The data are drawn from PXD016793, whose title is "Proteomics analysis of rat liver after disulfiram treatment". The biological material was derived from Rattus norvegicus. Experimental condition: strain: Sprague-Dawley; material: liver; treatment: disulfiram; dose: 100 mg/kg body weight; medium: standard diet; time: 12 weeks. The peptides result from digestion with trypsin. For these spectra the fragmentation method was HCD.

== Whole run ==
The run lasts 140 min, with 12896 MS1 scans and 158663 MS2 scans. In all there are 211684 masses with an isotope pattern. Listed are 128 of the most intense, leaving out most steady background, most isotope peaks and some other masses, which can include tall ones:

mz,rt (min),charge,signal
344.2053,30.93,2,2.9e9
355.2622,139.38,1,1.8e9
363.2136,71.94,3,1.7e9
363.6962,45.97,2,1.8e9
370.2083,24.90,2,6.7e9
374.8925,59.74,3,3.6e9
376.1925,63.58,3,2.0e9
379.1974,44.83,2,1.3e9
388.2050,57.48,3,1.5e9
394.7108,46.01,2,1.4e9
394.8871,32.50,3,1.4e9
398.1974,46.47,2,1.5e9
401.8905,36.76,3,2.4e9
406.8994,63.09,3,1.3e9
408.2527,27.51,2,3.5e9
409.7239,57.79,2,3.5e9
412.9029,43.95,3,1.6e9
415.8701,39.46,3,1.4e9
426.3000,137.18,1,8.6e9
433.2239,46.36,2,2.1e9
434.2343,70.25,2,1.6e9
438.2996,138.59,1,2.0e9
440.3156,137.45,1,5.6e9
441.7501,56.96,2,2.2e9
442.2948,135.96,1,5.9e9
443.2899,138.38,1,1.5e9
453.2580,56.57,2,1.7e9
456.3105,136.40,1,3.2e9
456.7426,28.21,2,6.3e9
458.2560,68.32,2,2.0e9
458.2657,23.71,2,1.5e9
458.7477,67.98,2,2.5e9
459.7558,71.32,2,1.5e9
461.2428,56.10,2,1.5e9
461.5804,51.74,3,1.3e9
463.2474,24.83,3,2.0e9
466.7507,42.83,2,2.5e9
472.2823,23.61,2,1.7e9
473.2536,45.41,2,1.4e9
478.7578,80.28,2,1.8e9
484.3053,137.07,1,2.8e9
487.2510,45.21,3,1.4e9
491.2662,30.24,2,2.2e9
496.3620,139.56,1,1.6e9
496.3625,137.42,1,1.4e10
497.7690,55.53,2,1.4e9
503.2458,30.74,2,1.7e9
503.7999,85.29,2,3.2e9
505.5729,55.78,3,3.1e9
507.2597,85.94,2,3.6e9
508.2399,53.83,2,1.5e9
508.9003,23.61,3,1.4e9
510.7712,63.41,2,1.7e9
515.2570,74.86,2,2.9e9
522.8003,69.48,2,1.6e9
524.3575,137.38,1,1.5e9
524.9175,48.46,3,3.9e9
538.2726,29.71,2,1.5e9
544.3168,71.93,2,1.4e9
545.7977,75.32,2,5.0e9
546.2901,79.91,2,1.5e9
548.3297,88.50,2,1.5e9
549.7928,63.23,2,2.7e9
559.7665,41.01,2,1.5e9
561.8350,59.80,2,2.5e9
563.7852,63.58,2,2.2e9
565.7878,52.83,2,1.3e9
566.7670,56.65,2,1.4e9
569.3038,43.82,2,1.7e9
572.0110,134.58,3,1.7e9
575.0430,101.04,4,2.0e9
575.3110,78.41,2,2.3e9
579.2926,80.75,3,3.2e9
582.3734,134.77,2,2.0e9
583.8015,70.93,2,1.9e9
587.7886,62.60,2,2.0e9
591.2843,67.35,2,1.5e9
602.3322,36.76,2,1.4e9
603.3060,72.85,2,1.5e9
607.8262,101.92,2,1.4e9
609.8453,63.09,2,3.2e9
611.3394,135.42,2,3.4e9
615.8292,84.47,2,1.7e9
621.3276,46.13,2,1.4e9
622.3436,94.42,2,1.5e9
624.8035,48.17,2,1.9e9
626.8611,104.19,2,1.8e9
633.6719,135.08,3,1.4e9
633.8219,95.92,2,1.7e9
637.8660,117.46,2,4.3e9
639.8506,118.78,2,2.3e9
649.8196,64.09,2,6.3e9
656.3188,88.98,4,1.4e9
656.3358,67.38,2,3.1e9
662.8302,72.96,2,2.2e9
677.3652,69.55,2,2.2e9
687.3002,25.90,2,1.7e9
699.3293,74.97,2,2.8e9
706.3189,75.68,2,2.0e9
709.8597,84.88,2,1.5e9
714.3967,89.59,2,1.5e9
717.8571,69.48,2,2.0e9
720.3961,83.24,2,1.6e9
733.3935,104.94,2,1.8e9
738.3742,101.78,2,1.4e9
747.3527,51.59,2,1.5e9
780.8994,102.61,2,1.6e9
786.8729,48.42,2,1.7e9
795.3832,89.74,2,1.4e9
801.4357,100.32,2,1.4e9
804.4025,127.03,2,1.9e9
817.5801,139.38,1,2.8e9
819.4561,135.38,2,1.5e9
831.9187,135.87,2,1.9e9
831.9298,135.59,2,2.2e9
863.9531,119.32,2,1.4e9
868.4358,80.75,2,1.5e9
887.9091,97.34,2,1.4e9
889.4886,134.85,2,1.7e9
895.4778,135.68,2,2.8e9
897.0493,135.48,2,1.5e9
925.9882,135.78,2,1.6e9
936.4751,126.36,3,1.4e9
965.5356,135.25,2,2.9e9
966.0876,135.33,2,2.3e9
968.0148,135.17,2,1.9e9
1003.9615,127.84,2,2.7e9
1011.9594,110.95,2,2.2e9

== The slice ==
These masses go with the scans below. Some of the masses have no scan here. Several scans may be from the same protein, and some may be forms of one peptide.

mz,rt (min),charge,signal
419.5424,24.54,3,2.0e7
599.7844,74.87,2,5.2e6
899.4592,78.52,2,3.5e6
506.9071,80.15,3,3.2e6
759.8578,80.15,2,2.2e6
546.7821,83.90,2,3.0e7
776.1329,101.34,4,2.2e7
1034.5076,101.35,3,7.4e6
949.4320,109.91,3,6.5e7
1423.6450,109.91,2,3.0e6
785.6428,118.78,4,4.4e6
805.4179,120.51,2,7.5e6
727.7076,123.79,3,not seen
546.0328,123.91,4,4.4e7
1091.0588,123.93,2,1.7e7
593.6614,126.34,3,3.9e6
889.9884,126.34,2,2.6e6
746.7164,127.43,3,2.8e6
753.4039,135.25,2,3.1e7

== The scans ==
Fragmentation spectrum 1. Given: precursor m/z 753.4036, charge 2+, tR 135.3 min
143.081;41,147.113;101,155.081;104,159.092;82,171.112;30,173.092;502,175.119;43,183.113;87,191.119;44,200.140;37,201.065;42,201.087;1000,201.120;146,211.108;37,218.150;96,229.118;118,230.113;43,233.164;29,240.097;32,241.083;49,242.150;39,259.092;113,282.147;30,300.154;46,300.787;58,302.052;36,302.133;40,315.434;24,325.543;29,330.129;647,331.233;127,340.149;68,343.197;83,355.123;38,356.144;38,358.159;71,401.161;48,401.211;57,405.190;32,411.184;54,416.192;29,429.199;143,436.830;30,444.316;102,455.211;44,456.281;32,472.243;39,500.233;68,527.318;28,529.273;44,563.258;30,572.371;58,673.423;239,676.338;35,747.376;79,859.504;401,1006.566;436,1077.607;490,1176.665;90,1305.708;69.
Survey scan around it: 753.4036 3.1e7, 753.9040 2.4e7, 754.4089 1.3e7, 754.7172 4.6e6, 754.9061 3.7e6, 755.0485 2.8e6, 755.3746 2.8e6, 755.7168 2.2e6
Ions assigned:
147.11 y(1) +K
218.15 y(2) +A
331.23 y(3) +L
444.32 y(4) +L
572.37 y(5) +Q
673.42 y(6) +T
859.50 y(7) +W
1006.57 y(8) +F
1077.61 y(9) +A
1176.67 y(10) +V
1305.71 y(11) +E
201.09 b(2) +AE
330.13 b(3) +E
429.20 b(4) +V
500.23 b(5) +A
200.14 y(2)-H2O
201.12 y(2)-NH3
411.18 b(4)-H2O
173.09 a(2)
302.13 a(3)
472.24 a(5)
171.11 int. VA
211.11 int. EV-H2O
229.12 int. EV
230.11 int. TQ
241.08 int. EE-H2O
242.15 int. QL
259.09 int. EE
282.15 int. EVA-H2O
300.15 int. EVA
340.15 int. EEV-H2O
343.20 int. TQL
358.16 int. EEV
405.19 int. AFW
416.19 int. WTQ
456.28 int. TQLL
529.27 int. WTQL
563.26 int. FWTQ
159.09 imm(W)
Match: AEEVAFWTQLLAK
How sure: 99%
Runners-up: none found
Source protein: Liver carboxylesterase 1F (Ces1f, Q64573) (or a close relative)

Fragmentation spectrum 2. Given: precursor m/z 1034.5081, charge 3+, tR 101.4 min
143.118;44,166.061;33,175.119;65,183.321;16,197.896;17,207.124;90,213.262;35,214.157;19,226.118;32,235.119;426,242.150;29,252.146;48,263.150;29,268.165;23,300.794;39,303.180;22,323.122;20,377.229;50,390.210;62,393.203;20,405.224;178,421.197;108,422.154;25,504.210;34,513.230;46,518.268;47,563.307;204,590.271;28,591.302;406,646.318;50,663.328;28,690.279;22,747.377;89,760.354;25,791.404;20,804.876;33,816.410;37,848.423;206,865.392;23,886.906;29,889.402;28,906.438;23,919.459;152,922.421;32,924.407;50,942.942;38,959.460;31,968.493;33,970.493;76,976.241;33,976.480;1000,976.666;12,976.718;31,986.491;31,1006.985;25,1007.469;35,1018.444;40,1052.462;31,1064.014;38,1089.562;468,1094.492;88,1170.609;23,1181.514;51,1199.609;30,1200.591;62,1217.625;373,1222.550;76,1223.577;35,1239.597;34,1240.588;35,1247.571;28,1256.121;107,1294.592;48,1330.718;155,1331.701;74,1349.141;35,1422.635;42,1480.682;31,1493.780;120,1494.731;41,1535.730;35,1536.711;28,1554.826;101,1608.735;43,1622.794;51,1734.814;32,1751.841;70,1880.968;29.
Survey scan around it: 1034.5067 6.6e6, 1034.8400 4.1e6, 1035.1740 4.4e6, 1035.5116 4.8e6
Ions assigned:
175.12 y(1) +R
303.18 y(2) +Q
390.21 y(3) +S
518.27 y(4) +Q
646.32 y(5) +Q
747.38 y(6) +T
848.42 y(7) +T
919.46 y(8) +A
976.48 y(9) +G
1089.56 y(10) +I
1217.63 y(11) +Q
1330.72 y(12) +L
1493.78 y(13) +Y
1622.79 y(14) +E
1751.84 y(15) +E
1256.12 y(21) 2+
1349.14 y(22) 2+ +W
268.17 b(3) +GLP
405.22 b(4) +H
591.30 b(5) +W
816.41 b(7) +PQ
1094.49 b(9) +YD
1222.55 b(10) +Q
1608.74 b(13) +KEE
804.88 b(13) 2+
942.94 b(15) 2+ +YL
1006.99 b(16) 2+ +Q
959.46 y(9)-NH3
1199.61 y(11)-H2O
1200.59 y(11)-NH3
1734.81 y(15)-NH3
1247.57 y(21)-NH3 2+
143.12 a(2)
377.23 a(4)
563.31 a(5)
207.12 int. PH-CO
226.12 int. PQ
235.12 int. PH
242.15 int. LQ
421.20 int. PHW
422.15 int. EEY
504.21 int. PQYD
Match: GLPHWPQYDQKEEYLQIGATTQQSQR
How sure: 99%
Runners-up: none found
Source protein: Liver carboxylesterase 1F (Ces1f, Q64573) (or a close relative)

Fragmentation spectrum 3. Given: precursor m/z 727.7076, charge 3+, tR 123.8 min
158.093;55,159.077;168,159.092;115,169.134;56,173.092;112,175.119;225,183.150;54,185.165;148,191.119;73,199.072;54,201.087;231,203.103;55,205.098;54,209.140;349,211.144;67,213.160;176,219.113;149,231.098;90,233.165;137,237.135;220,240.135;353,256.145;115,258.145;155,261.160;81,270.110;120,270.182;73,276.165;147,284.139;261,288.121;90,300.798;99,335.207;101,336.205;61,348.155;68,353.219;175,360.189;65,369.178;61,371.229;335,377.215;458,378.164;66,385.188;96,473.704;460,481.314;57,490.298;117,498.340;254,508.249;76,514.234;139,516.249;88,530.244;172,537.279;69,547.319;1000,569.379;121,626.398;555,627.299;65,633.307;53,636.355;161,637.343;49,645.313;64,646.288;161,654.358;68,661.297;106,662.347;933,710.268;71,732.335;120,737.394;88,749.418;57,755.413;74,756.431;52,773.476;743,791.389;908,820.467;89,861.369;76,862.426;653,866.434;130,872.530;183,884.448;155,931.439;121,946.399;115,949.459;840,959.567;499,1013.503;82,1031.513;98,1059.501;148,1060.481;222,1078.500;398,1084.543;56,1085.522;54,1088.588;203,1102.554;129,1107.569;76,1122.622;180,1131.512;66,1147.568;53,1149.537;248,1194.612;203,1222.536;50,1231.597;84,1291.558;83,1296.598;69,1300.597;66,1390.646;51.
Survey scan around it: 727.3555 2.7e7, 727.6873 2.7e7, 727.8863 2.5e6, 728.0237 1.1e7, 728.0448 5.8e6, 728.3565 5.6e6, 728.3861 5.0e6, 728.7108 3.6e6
Ions assigned:
175.12 y(1) +R
498.34 y(4) +PIL
569.38 y(5) +A
626.40 y(6) +G
773.48 y(7) +F
872.53 y(8) +V
959.57 y(9) +S
1122.62 y(10) +Y
237.14 b(2) +HV
336.21 b(3) +V
508.25 b(5) +GD
645.31 b(6) +H
946.40 b(9) +ADD
473.70 b(9) 2+
1059.50 b(10) +L
530.24 b(10) 2+
1222.54 b(11) +Y
158.09 y(1)-NH3
481.31 y(4)-NH3
756.43 y(7)-NH3
627.30 b(6)-H2O
1291.56 b(12)-H2O
646.29 b(12)-H2O 2+
1390.65 b(13)-H2O
209.14 a(2)
Match: HVVGDHADDLYSVFGAPILR
How sure: 99%
Runners-up: none found
Source protein: Liver carboxylesterase 1F (Ces1f, Q64573)
Probable second peptide in the scan: EKLPWTEFAESAEDGLTTR, 3+, precursor 727.35. Ions: b(2) 258.15, y(2) 276.17, b(3) 371.23, y(3) 377.22, y(4) 490.30, y(5) 547.32, b(5) 654.36, y(6) 662.35, b(6) 755.41, y(7) 791.39, y(8) 862.43, b(7) 884.45, y(9) 949.46, b(8) 1031.51, y(10) 1078.50, b(9) 1102.55, y(11) 1149.54, b(10) 1231.60

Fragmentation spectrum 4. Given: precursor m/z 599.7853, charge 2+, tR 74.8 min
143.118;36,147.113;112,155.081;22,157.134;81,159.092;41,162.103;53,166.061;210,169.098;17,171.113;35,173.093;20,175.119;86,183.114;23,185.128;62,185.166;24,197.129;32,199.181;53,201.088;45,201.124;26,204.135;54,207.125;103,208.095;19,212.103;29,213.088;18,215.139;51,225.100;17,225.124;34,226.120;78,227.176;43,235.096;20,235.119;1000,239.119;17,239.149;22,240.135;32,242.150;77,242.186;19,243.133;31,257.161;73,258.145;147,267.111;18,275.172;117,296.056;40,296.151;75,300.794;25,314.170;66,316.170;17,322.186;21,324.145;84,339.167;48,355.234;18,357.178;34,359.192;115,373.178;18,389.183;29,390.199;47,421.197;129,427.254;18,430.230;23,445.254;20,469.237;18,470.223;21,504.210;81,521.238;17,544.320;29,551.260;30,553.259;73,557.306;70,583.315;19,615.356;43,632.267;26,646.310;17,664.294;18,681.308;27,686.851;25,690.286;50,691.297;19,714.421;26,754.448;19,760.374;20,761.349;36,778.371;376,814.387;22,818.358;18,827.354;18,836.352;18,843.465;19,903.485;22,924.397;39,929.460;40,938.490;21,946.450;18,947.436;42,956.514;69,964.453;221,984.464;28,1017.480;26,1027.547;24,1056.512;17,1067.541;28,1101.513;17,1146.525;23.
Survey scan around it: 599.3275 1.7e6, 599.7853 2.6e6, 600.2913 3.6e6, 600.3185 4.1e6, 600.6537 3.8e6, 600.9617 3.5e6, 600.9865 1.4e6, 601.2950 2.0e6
Ions assigned:
147.11 y(1) +K
275.17 y(2) +Q
390.20 y(3) +D
553.26 y(4) +Y
778.37 y(6) +PQ
964.45 y(7) +W
1101.51 y(8) +H
551.26 y(8) 2+
235.12 b(2) +PH
421.20 b(3) +W
646.31 b(5) +PQ
924.40 b(7) +YD
257.16 y(2)-H2O
258.15 y(2)-NH3
664.29 y(5)-NH3
761.35 y(6)-NH3
946.45 y(7)-H2O
947.44 y(7)-NH3
207.13 a(2)
226.12 int. PQ
296.15 int. HW-CO
324.15 int. HW
389.18 int. PQY
504.21 int. PQYD
632.27 int. PQYDQ
159.09 imm(W)
Match: PHWPQYDQK
How sure: 99%
Runners-up: none found
Source protein: Liver carboxylesterase 1F (Ces1f, Q64573) (or a close relative)

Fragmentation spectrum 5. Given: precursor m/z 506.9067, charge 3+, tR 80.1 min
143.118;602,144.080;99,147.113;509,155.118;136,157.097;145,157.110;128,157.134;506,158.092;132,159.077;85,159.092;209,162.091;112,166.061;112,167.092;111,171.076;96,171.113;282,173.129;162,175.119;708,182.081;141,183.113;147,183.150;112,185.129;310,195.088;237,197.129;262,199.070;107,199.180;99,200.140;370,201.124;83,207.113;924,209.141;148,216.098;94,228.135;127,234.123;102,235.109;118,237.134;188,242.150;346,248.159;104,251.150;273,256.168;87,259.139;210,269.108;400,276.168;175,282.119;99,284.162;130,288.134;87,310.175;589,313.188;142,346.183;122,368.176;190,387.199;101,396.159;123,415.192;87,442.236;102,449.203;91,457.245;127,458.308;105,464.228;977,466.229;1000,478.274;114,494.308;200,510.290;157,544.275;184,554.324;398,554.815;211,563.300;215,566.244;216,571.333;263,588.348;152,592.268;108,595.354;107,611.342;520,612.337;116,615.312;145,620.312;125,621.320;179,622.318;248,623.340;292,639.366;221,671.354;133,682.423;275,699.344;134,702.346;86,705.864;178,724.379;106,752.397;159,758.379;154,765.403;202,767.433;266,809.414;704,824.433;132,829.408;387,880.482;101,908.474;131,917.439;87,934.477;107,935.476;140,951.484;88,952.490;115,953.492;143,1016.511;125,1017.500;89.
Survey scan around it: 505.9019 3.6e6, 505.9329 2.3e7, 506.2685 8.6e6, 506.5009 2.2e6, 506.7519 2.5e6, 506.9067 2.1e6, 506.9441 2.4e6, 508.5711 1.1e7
Ions assigned:
147.11 y(1) +K
310.18 y(2) +Y
457.25 y(3) +F
544.28 y(4) +S
615.31 y(5) +A
702.35 y(6) +S
917.44 y(8) +NT
1016.51 y(9) +V
235.11 b(2) +SF
207.11 a(2)
Match: SFMHVNTSASFYK
How sure: 90%
Runners-up: none found
Source protein: Dual specificity protein phosphatase (Dusp3, A0ABK0LDS2)

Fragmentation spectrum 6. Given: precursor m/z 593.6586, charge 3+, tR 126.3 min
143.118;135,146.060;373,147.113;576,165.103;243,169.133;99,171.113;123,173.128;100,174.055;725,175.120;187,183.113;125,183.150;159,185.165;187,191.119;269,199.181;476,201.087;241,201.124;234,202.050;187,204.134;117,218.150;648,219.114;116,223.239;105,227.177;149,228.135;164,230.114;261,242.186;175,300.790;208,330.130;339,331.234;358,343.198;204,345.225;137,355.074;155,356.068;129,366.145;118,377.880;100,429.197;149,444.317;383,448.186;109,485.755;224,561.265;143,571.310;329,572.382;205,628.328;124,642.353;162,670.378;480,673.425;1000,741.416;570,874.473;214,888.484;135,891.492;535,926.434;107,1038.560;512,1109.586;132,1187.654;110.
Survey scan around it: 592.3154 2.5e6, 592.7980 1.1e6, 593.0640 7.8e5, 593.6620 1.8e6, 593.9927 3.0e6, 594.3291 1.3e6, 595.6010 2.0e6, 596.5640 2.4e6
Against scan 1, this peptide measures about 273.16 Da heavier. The peaks in common include that scan's y(1), y(2), y(3), y(4), y(5) and y(6).
Ions assigned:
147.11 y(1) +K
218.15 y(2) +A
331.23 y(3) +L
444.32 y(4) +L
572.38 y(5) +Q
673.43 y(6) +T
891.49 y(7) +W[+31.9898]
1038.56 y(8) +F
1109.59 y(9) +A
242.19 b(2) +LK
571.31 b(5) +AEE
670.38 b(6) +V
741.42 b(7) +A
888.48 b(8) +F
201.12 y(2)-NH3
874.47 y(7)-NH3
143.12 int. VA-CO
171.11 int. VA
191.12 int. AF-CO
199.18 int. LL-CO
201.09 int. AE
219.11 int. AF
227.18 int. LL
230.11 int. TQ
330.13 int. AEE
343.20 int. TQL
366.15 int. FW[+31.9898]
429.20 int. AEEV
448.19 int. W[+31.9898]TQ
561.27 int. W[+31.9898]TQL
Match: LKAEEVAFW[+31.9898]TQLLAK
How sure: 90%
Runners-up: none found
Source protein: Liver carboxylesterase 1F (Ces1f, Q64573) (or a close relative)

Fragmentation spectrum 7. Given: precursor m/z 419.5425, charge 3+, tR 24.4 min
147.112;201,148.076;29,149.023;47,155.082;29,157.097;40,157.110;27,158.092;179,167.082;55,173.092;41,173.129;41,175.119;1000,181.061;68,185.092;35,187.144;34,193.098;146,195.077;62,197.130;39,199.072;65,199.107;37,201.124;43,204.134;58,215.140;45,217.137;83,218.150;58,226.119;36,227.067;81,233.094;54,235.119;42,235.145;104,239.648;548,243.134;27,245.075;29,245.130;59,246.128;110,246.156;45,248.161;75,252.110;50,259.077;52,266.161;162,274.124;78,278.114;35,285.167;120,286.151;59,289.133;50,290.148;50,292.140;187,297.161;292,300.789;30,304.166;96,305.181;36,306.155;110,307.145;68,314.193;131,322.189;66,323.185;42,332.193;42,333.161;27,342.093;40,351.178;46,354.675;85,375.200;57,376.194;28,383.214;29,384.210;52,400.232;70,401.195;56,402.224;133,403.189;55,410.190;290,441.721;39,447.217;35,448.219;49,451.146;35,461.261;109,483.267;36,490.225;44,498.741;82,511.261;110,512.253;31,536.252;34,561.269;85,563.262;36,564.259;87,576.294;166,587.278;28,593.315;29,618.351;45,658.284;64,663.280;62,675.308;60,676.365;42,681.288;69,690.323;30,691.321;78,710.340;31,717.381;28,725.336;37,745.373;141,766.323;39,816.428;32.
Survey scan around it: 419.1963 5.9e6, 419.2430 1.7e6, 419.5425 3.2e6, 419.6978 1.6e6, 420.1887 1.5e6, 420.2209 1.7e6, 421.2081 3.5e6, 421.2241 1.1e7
Ions assigned: -
Match: unknown

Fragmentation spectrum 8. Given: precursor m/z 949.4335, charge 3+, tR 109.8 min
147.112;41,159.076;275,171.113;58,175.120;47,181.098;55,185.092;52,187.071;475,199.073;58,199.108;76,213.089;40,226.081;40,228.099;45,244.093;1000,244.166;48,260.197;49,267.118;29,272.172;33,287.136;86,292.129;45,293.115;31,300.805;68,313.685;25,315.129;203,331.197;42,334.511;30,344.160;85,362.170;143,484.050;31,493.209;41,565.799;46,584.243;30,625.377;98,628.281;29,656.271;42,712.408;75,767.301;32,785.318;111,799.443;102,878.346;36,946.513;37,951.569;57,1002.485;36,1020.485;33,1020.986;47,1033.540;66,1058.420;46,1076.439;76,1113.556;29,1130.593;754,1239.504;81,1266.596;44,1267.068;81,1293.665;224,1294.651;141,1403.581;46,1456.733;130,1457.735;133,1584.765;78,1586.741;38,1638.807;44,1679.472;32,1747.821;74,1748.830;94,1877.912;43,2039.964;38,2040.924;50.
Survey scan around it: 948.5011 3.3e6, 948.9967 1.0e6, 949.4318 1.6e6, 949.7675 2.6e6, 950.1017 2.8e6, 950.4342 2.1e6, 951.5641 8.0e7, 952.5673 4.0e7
Ions assigned:
147.11 y(1) +K
244.17 y(2) +P
625.38 y(5) +PQR
712.41 y(6) +S
799.44 y(7) +S
946.51 y(8) +F
1033.54 y(9) +S
1130.59 y(10) +P
565.80 y(10) 2+
1293.67 y(11) +Y
1456.73 y(12) +Y
1584.77 y(13) +Q
1747.82 y(14) +Y
2039.96 y(16) +YE
1020.49 y(16) 2+
1266.60 y(20) 2+
187.07 b(2) +DA
244.09 b(3) +G
315.13 b(4) +A
1113.56 y(10)-NH3
226.08 b(3)-H2O
159.08 a(2)
287.14 a(4)
171.11 int. PT-CO
181.10 int. PT-H2O
185.09 int. PS
199.11 int. PT
292.13 int. YQ
293.12 int. YE
344.16 int. PTY-H2O
362.17 int. PTY
493.21 int. PTYM
656.27 int. PTYMY
785.32 int. PTYMYE
1020.99 y(16) 2+ isotope
1457.74 y(12) isotope
1748.83 y(14) isotope
Match: DAGAPTYMYEYQYYPSFSSPQRPK
How sure: 99%
Runners-up: none found
Source protein: Liver carboxylesterase 1F (Ces1f, Q64573)

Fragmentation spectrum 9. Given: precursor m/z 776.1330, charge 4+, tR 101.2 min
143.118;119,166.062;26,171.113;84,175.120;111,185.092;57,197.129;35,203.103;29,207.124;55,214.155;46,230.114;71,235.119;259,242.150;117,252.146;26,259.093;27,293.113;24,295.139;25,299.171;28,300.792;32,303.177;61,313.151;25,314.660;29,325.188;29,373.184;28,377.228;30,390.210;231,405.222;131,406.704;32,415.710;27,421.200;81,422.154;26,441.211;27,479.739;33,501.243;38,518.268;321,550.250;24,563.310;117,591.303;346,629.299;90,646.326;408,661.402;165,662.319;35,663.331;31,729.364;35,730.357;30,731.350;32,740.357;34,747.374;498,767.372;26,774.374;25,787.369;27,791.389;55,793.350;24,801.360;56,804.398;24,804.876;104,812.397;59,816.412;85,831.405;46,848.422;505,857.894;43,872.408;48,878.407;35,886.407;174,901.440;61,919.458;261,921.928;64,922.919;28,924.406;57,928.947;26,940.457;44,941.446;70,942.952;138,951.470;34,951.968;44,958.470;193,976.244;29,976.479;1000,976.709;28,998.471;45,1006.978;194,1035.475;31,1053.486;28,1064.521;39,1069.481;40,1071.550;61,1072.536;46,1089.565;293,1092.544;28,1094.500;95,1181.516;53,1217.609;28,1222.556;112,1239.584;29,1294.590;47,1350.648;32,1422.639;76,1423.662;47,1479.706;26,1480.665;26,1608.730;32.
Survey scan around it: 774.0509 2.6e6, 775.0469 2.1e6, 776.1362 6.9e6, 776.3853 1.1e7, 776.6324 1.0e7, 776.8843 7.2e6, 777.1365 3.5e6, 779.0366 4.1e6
Same neutral mass as scan 2, in a different charge state and at about the same time. The peaks in common include scan 2's y(3), y(4), y(5), y(6), y(7), y(8), y(9) and y(10).
Ions assigned:
175.12 y(1) +R
303.18 y(2) +Q
390.21 y(3) +S
518.27 y(4) +Q
646.33 y(5) +Q
747.37 y(6) +T
848.42 y(7) +T
919.46 y(8) +A
976.48 y(9) +G
1089.57 y(10) +I
171.11 b(2) +GL
405.22 b(4) +PH
591.30 b(5) +W
816.41 b(7) +PQ
1094.50 b(9) +YD
1222.56 b(10) +Q
1350.65 b(11) +K
1479.71 b(12) +E
740.36 b(12) 2+
1608.73 b(13) +E
804.88 b(13) 2+
886.41 b(14) 2+ +Y
942.95 b(15) 2+ +L
1006.98 b(16) 2+ +Q
373.18 y(3)-NH3
501.24 y(4)-NH3
629.30 y(5)-NH3
314.66 y(5)-H2O 2+
729.36 y(6)-H2O
415.71 y(7)-H2O 2+
901.44 y(8)-H2O
958.47 y(9)-H2O
479.74 y(9)-H2O 2+
1071.55 y(10)-H2O
1072.54 y(10)-NH3
731.35 b(12)-H2O 2+
998.47 b(16)-NH3 2+
143.12 a(2)
377.23 a(4)
563.31 a(5)
185.09 int. TT-H2O
203.10 int. TT
207.12 int. PH-CO
214.16 int. LQ-CO
230.11 int. TQ
235.12 int. PH
242.15 int. LQ
259.09 int. EE
293.11 int. EY
299.17 int. QIG
421.20 int. PHW
422.15 int. EEY
550.25 int. KEEY
Match: GLPHWPQYDQKEEYLQIGATTQQSQR
How sure: 99%
Runners-up: none found
Source protein: Liver carboxylesterase 1F (Ces1f, Q64573) (or a close relative)

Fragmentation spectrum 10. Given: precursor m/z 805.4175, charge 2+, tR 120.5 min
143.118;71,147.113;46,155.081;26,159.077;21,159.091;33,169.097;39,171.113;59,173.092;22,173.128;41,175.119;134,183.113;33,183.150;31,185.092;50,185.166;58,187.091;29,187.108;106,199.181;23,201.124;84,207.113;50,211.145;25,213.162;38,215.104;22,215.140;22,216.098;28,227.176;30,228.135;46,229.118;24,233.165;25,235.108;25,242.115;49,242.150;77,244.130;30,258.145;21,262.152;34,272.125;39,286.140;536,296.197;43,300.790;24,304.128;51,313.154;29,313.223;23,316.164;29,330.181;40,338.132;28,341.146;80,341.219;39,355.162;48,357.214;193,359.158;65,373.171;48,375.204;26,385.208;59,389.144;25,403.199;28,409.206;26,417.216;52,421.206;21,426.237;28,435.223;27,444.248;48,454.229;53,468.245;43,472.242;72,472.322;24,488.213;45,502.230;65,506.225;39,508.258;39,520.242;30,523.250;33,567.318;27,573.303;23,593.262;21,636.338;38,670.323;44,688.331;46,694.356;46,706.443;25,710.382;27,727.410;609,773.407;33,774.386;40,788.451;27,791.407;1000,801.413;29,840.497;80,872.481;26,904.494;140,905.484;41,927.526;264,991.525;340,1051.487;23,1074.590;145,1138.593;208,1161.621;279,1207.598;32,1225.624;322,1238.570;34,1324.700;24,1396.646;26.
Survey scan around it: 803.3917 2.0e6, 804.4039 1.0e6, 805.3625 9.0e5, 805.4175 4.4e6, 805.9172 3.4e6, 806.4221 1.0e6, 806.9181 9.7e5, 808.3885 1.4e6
Ions assigned:
175.12 y(1) +R
262.15 y(2) +S
508.26 y(4) +M[+15.9949]V
694.36 y(6) +SV
791.41 y(7) +P
904.49 y(8) +I
991.53 y(9) +S
1138.59 y(10) +F
1225.62 y(11) +S
1324.70 y(12) +V
171.11 b(2) +IG
286.14 b(3) +D
385.21 b(4) +V
472.24 b(5) +S
727.41 y(7)-CH4SO
774.39 y(7)-NH3
840.50 y(8)-CH4SO
927.53 y(9)-CH4SO
1074.59 y(10)-CH4SO
1161.62 y(11)-CH4SO
454.23 b(5)-H2O
688.33 b(7)-H2O
801.41 b(8)-H2O
143.12 a(2)
258.15 a(3)
357.21 a(4)
444.25 a(5)
169.10 int. VS-H2O
173.13 int. SI-CO
183.11 int. SI-H2O
183.15 int. IP-CO
185.09 int. PS
187.11 int. VS
201.12 int. SI
207.11 int. SF-CO
211.15 int. IP
215.10 int. DV
235.11 int. SF
272.13 int. GDV
359.16 int. GDVS
421.21 int. VSFS
435.22 int. SFSI
Match: IGDVSFSIPSVM[+15.9949]VSR
How sure: 99%
Runners-up: none found
Source protein: Liver carboxylesterase 1F (Ces1f, Q64573)

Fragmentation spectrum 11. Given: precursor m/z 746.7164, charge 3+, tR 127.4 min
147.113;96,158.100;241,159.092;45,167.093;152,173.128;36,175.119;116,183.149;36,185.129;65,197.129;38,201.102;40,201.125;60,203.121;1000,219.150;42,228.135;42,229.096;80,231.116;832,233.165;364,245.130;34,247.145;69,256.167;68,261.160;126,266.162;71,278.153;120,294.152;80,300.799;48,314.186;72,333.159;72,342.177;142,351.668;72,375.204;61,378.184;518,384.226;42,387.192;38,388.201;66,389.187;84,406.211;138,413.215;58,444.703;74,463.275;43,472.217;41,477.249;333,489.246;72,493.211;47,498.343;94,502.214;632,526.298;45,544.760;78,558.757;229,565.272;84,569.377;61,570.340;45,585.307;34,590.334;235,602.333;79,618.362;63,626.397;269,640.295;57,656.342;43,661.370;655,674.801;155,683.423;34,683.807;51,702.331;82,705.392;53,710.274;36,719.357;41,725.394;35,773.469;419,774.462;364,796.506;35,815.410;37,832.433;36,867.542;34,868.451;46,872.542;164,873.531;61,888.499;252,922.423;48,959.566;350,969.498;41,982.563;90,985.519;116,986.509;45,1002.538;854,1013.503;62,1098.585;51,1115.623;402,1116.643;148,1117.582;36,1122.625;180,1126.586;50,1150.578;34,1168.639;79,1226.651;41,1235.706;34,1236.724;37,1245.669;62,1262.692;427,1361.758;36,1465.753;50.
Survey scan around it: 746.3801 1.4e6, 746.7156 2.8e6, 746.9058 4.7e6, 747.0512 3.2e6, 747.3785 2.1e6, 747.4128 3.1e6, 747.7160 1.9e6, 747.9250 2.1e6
Compared with scan 3, this peptide measures about 57.03 Da heavier. Shared peaks include scan 3's y(1), y(4), y(5), y(6), y(7), y(8), y(9) and y(10). Moved by the same mass, divided by the ion's charge: scan 3's b(5) to 565.27, b(6) to 702.33, b(9) 2+ to 502.21, b(10) 2+ to 558.76.
Ions assigned:
175.12 y(1) +R
498.34 y(4) +PIL
569.38 y(5) +A
626.40 y(6) +G
773.47 y(7) +F
872.54 y(8) +V
959.57 y(9) +S
1122.63 y(10) +Y
1235.71 y(11) +L
618.36 y(11) 2+
1465.75 y(13) +DD
294.15 b(2) +H[+57.0215]V
565.27 b(5) +VGD
702.33 b(6) +H
351.67 b(6) 2+
387.19 b(7) 2+ +A
444.70 b(8) 2+ +D
502.21 b(9) 2+ +D
558.76 b(10) 2+ +L
640.30 b(11) 2+ +Y
683.81 b(12) 2+ +S
1013.50 y(19)-H2O 2+
378.18 b(7)-H2O 2+
493.21 b(9)-H2O 2+
674.80 b(12)-H2O 2+
167.09 a(1)
266.16 a(2)
256.17 int. VVG
375.20 int. VFGA
Match: H[+57.0215]VVGDHADDLYSVFGAPILR
How sure: 65%
Runners-up: [+57.0215]-HVVGDHADDLYSVFGAPILR (5%); none of these (30%)
Same sequence; the site is what is uncertain.
Source protein: Liver carboxylesterase 1F (Ces1f, Q64573), if the peptide is right

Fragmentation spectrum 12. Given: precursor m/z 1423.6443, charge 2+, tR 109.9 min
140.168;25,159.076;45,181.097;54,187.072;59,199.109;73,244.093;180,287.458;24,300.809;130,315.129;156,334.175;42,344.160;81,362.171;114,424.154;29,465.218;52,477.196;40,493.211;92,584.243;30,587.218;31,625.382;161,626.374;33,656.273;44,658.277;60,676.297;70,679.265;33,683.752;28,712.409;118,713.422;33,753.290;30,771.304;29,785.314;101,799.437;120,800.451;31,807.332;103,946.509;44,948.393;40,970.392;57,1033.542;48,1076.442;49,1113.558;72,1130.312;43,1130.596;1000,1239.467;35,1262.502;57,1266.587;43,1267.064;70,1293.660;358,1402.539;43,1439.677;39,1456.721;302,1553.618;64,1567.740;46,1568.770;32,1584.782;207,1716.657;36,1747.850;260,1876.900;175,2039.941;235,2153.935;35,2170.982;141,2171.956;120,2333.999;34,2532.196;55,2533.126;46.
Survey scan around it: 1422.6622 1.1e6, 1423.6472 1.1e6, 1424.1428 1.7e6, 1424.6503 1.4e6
The same neutral mass as scan 8, in a different charge state and at about the same time. Shared peaks include scan 8's y(9), y(10), y(11), y(12), y(13), y(14), y(16) and y(20) 2+.
Ions assigned:
625.38 y(5)
712.41 y(6) +S
799.44 y(7) +S
946.51 y(8) +F
1033.54 y(9) +S
1130.60 y(10) +P
1293.66 y(11) +Y
1456.72 y(12) +Y
1584.78 y(13) +Q
1747.85 y(14) +Y
1876.90 y(15) +E
2039.94 y(16) +Y
2170.98 y(17) +M
2532.20 y(20) +PTY
1266.59 y(20) 2+
187.07 b(2) +DA
244.09 b(3) +G
315.13 b(4) +A
676.30 b(7) +PTY
807.33 b(8) +M
970.39 b(9) +Y
1262.50 b(11) +EY
1553.62 b(13) +QY
1716.66 b(14) +Y
1113.56 y(10)-NH3
1439.68 y(12)-NH3
1567.74 y(13)-NH3
2153.94 y(17)-NH3
658.28 b(7)-H2O
159.08 a(2)
181.10 int. PT-H2O
199.11 int. PT
344.16 int. PTY-H2O
362.17 int. PTY
424.15 int. MYE
493.21 int. PTYM
587.22 int. YMYE
656.27 int. PTYMY
785.31 int. PTYMYE
Match: DAGAPTYMYEYQYYPSFSSPQRPK
How sure: 99%
Runners-up: none found
Source protein: Liver carboxylesterase 1F (Ces1f, Q64573)

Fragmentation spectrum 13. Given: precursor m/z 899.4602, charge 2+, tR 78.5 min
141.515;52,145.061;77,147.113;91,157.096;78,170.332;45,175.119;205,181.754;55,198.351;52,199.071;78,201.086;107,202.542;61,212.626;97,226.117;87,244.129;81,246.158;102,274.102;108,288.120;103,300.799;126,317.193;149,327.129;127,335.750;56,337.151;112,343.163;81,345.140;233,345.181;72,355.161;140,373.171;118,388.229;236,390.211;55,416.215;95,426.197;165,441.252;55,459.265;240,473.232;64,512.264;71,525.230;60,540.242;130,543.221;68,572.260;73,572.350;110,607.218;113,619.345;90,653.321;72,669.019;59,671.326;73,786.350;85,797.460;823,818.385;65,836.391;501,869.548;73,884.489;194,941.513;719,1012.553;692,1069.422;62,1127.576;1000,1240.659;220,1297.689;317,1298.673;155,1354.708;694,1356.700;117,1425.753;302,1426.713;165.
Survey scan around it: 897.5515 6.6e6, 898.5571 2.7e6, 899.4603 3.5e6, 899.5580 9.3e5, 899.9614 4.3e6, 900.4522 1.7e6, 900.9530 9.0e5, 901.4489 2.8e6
Ions assigned:
175.12 y(1) +R
246.16 y(2) +A
317.19 y(3) +A
388.23 y(4) +A
459.27 y(5) +A
572.35 y(6) +L
797.46 y(8) +PQ
884.49 y(9) +S
941.51 y(10) +G
1012.55 y(11) +A
1127.58 y(12) +D
1240.66 y(13) +L
1297.69 y(14) +G
1354.71 y(15) +G
1425.75 y(16) +A
157.10 b(2) +VG
244.13 b(3) +S
373.17 b(4) +E
671.33 b(8)
786.35 b(9) +D
226.12 b(3)-H2O
355.16 b(4)-H2O
426.20 b(5)-H2O
540.24 b(7)-H2O
653.32 b(8)-H2O
145.06 int. GS
201.09 int. EA
274.10 int. GSE
288.12 int. SEA
343.16 int. GGLD
345.14 int. GSEA
Match: VGSEAGGLDAGSPQLAAAAR
How sure: 99%
Runners-up: none found
Source protein: Peptide chain release factor 1-like, mitochondrial (Mtrf1l, Q4V7E5)

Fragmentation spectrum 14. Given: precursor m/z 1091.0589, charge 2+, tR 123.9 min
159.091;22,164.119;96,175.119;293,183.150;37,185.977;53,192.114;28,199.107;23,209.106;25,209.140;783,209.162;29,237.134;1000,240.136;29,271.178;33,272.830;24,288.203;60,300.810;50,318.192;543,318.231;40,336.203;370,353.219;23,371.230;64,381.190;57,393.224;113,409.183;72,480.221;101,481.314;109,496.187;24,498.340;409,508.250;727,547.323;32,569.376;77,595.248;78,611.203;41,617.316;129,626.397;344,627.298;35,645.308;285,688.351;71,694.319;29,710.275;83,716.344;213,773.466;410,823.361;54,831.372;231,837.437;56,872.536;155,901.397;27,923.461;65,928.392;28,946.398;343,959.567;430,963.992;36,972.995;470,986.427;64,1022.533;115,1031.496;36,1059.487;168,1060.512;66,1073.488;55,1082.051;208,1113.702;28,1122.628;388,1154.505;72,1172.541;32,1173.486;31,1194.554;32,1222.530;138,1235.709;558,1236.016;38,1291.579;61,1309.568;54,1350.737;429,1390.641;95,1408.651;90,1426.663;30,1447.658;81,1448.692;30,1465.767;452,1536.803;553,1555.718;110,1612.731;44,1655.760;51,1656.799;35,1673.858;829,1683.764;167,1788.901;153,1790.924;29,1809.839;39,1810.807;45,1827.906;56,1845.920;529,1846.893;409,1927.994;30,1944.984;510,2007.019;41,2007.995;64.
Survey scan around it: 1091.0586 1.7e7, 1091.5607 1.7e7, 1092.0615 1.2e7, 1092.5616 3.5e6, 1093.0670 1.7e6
The same neutral mass as scan 3, in a different charge state and at about the same time. The peaks in common include that scan's y(1), y(4), y(5), y(6), y(7), y(8), y(9) and y(10).
Ions assigned:
175.12 y(1) +R
288.20 y(2) +L
498.34 y(4) +PI
569.38 y(5) +A
626.40 y(6) +G
773.47 y(7) +F
872.54 y(8) +V
959.57 y(9) +S
1122.63 y(10) +Y
1235.71 y(11) +L
1350.74 y(12) +D
1465.77 y(13) +D
1536.80 y(14) +A
1673.86 y(15) +H
837.44 y(15) 2+
1788.90 y(16) +D
1845.92 y(17) +G
923.46 y(17) 2+
1944.98 y(18) +V
973.00 y(18) 2+
1022.53 y(19) 2+ +V
237.13 b(2) +HV
336.20 b(3) +V
393.22 b(4) +G
508.25 b(5) +D
645.31 b(6) +H
716.34 b(7) +A
831.37 b(8) +D
946.40 b(9) +D
1059.49 b(10) +L
1309.57 b(12) +YS
1408.65 b(13) +V
1555.72 b(14) +F
1612.73 b(15) +G
1683.76 b(16) +A
2007.02 b(19) +PIL
271.18 y(2)-NH3
481.31 y(4)-NH3
1827.91 y(17)-H2O
963.99 y(18)-H2O 2+
318.19 b(3)-H2O
627.30 b(6)-H2O
928.39 b(9)-H2O
1291.58 b(12)-H2O
1390.64 b(13)-H2O
209.14 a(2)
617.32 a(6)
688.35 a(7)
1031.50 a(10)
1082.05 precursor-H2O 2+
409.18 int. VGDH
Match: HVVGDHADDLYSVFGAPILR
How sure: 99%
Runners-up: none found
Source protein: Liver carboxylesterase 1F (Ces1f, Q64573)

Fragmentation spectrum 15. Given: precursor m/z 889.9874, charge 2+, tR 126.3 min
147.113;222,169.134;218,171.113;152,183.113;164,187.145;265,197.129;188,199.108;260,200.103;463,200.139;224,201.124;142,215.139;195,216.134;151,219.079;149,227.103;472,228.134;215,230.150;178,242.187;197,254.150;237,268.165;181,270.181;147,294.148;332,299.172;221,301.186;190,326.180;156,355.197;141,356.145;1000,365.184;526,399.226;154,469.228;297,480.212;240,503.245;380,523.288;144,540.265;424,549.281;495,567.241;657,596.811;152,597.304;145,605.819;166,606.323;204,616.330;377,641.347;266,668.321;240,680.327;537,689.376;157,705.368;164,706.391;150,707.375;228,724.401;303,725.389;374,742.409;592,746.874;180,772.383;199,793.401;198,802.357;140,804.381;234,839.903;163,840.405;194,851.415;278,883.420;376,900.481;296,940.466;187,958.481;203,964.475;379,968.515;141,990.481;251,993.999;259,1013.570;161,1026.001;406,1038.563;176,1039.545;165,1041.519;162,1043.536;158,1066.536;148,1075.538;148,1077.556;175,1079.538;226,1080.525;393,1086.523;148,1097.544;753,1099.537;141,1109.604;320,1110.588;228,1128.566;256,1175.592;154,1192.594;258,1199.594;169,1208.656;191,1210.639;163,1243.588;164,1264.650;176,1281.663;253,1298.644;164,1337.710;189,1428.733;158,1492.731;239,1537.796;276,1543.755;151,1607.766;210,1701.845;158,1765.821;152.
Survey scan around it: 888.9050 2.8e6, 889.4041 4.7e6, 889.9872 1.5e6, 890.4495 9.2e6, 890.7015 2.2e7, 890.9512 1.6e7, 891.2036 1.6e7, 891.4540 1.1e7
Ions assigned:
147.11 y(1) +K
1038.56 y(8)
1109.60 y(9) +A
1208.66 y(10) +V
1337.71 y(11) +E
1537.80 y(13) +AE
242.19 b(2) +LK
668.32 b(11) 2+
200.14 y(2)-H2O
201.12 y(2)-NH3
724.40 b(7)-NH3
Match: LKAEEVAFW[+31.9898]TQLLAK
How sure: 35%
Runners-up: none of these (65%)
Source protein: Liver carboxylesterase 1F (Ces1f, Q64573) (or a close relative), if the peptide is right

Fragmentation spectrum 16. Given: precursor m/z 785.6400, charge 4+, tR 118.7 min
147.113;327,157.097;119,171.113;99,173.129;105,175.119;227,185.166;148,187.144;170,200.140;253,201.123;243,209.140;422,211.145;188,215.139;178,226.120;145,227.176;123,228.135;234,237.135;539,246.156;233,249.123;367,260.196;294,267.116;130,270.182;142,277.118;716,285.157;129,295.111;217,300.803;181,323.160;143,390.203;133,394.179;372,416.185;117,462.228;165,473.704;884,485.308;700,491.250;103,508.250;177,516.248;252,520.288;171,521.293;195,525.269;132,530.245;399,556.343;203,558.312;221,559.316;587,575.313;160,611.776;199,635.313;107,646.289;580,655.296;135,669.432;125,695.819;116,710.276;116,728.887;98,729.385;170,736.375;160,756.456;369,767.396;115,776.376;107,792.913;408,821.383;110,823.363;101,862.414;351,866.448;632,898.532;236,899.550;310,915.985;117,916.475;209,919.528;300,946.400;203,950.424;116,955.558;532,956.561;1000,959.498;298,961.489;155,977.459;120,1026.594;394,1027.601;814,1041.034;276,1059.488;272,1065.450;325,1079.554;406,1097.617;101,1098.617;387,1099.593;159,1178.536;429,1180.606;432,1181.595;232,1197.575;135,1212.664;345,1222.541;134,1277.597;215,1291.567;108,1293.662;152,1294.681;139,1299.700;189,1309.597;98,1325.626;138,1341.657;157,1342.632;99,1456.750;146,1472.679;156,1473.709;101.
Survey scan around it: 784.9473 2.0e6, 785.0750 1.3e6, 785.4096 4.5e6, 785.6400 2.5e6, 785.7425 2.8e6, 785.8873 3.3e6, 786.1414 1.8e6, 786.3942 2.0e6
Relative to scan 14, the neutral mass is about 958.43 Da heavier. The peaks in common include that scan's b(2), b(5), b(9), b(10) and b(12). Moved by the same mass: that scan's y(4) to 1456.75 (y(13) here).
Ions assigned:
147.11 y(1) +K
260.20 y(2) +I
862.41 y(8)
1456.75 y(13)
728.89 y(13) 2+
792.91 y(15) 2+ +GA
866.45 y(16) 2+ +F
915.99 y(17) 2+ +V
959.50 y(18) 2+ +S
1041.03 y(19) 2+ +Y
237.14 b(2) +HV
508.25 b(5) +VGD
323.16 b(6) 2+ +H
416.19 b(8) 2+ +AD
946.40 b(9) +D
473.70 b(9) 2+
1059.49 b(10) +L
530.25 b(10) 2+
1222.54 b(11) +Y
611.78 b(11) 2+
1309.60 b(12) +S
655.30 b(12) 2+
1291.57 b(12)-H2O
646.29 b(12)-H2O 2+
695.82 b(13)-H2O 2+
209.14 a(2)
226.12 int. GAP
729.39 y(13) 2+ isotope
Match: HVVGDHADDLYSVFGAPILRDGASEEEIK
How sure: 99%
Runners-up: none found
Source protein: Liver carboxylesterase 1F (Ces1f, Q64573)
Probable second peptide in the scan: FELTC[+57.0215]YSLAPQIK, 2+, precursor 785.41. Ions: b(2) 277.12, b(3) 390.20, y(4) 485.31, b(4) 491.25, y(5) 556.34, y(6) 669.43, y(7) 756.46, y(8) 919.53, y(9) 1079.55, y(10) 1180.61

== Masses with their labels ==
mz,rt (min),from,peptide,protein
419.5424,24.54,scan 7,unknown,-
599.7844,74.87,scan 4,PHWPQYDQK,Ces1f (or a close relative)
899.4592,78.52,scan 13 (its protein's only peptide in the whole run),VGSEAGGLDAGSPQLAAAAR,Mtrf1l (rests on one peptide)
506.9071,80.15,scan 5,SFMHVNTSASFYK,Dusp3
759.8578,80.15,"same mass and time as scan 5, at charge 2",SFMHVNTSASFYK,Dusp3
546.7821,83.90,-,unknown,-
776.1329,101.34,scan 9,GLPHWPQYDQKEEYLQIGATTQQSQR,Ces1f (or a close relative)
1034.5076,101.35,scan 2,GLPHWPQYDQKEEYLQIGATTQQSQR,Ces1f (or a close relative)
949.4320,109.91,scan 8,DAGAPTYMYEYQYYPSFSSPQRPK,Ces1f
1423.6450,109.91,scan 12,DAGAPTYMYEYQYYPSFSSPQRPK,Ces1f
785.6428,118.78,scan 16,HVVGDHADDLYSVFGAPILRDGASEEEIK,Ces1f
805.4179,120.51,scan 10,IGDVSFSIPSVM[+15.9949]VSR,Ces1f
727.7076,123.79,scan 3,HVVGDHADDLYSVFGAPILR,Ces1f
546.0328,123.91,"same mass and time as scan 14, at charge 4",HVVGDHADDLYSVFGAPILR,Ces1f
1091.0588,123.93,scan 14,HVVGDHADDLYSVFGAPILR,Ces1f
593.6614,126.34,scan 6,LKAEEVAFW[+31.9898]TQLLAK,Ces1f (or a close relative)
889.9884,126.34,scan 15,LKAEEVAFW[+31.9898]TQLLAK (only a guess),"Ces1f (or a close relative), if the peptide is right"
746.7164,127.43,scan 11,H[+57.0215]VVGDHADDLYSVFGAPILR (uncertain),"Ces1f, if the peptide is right"
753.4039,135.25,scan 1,AEEVAFWTQLLAK,Ces1f (or a close relative)

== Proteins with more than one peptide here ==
- Scans 1, 2, 3, 4, 6, 8, 9, 10, 12, 14 and 16: 8 peptides of Liver carboxylesterase 1F (Ces1f, Q64573). These scans cover residues 419-433, 437-489 and 511-551 of its 561 residues. 4 of the peptides could also come from a close relative. Scans 11 and 15 may belong here too.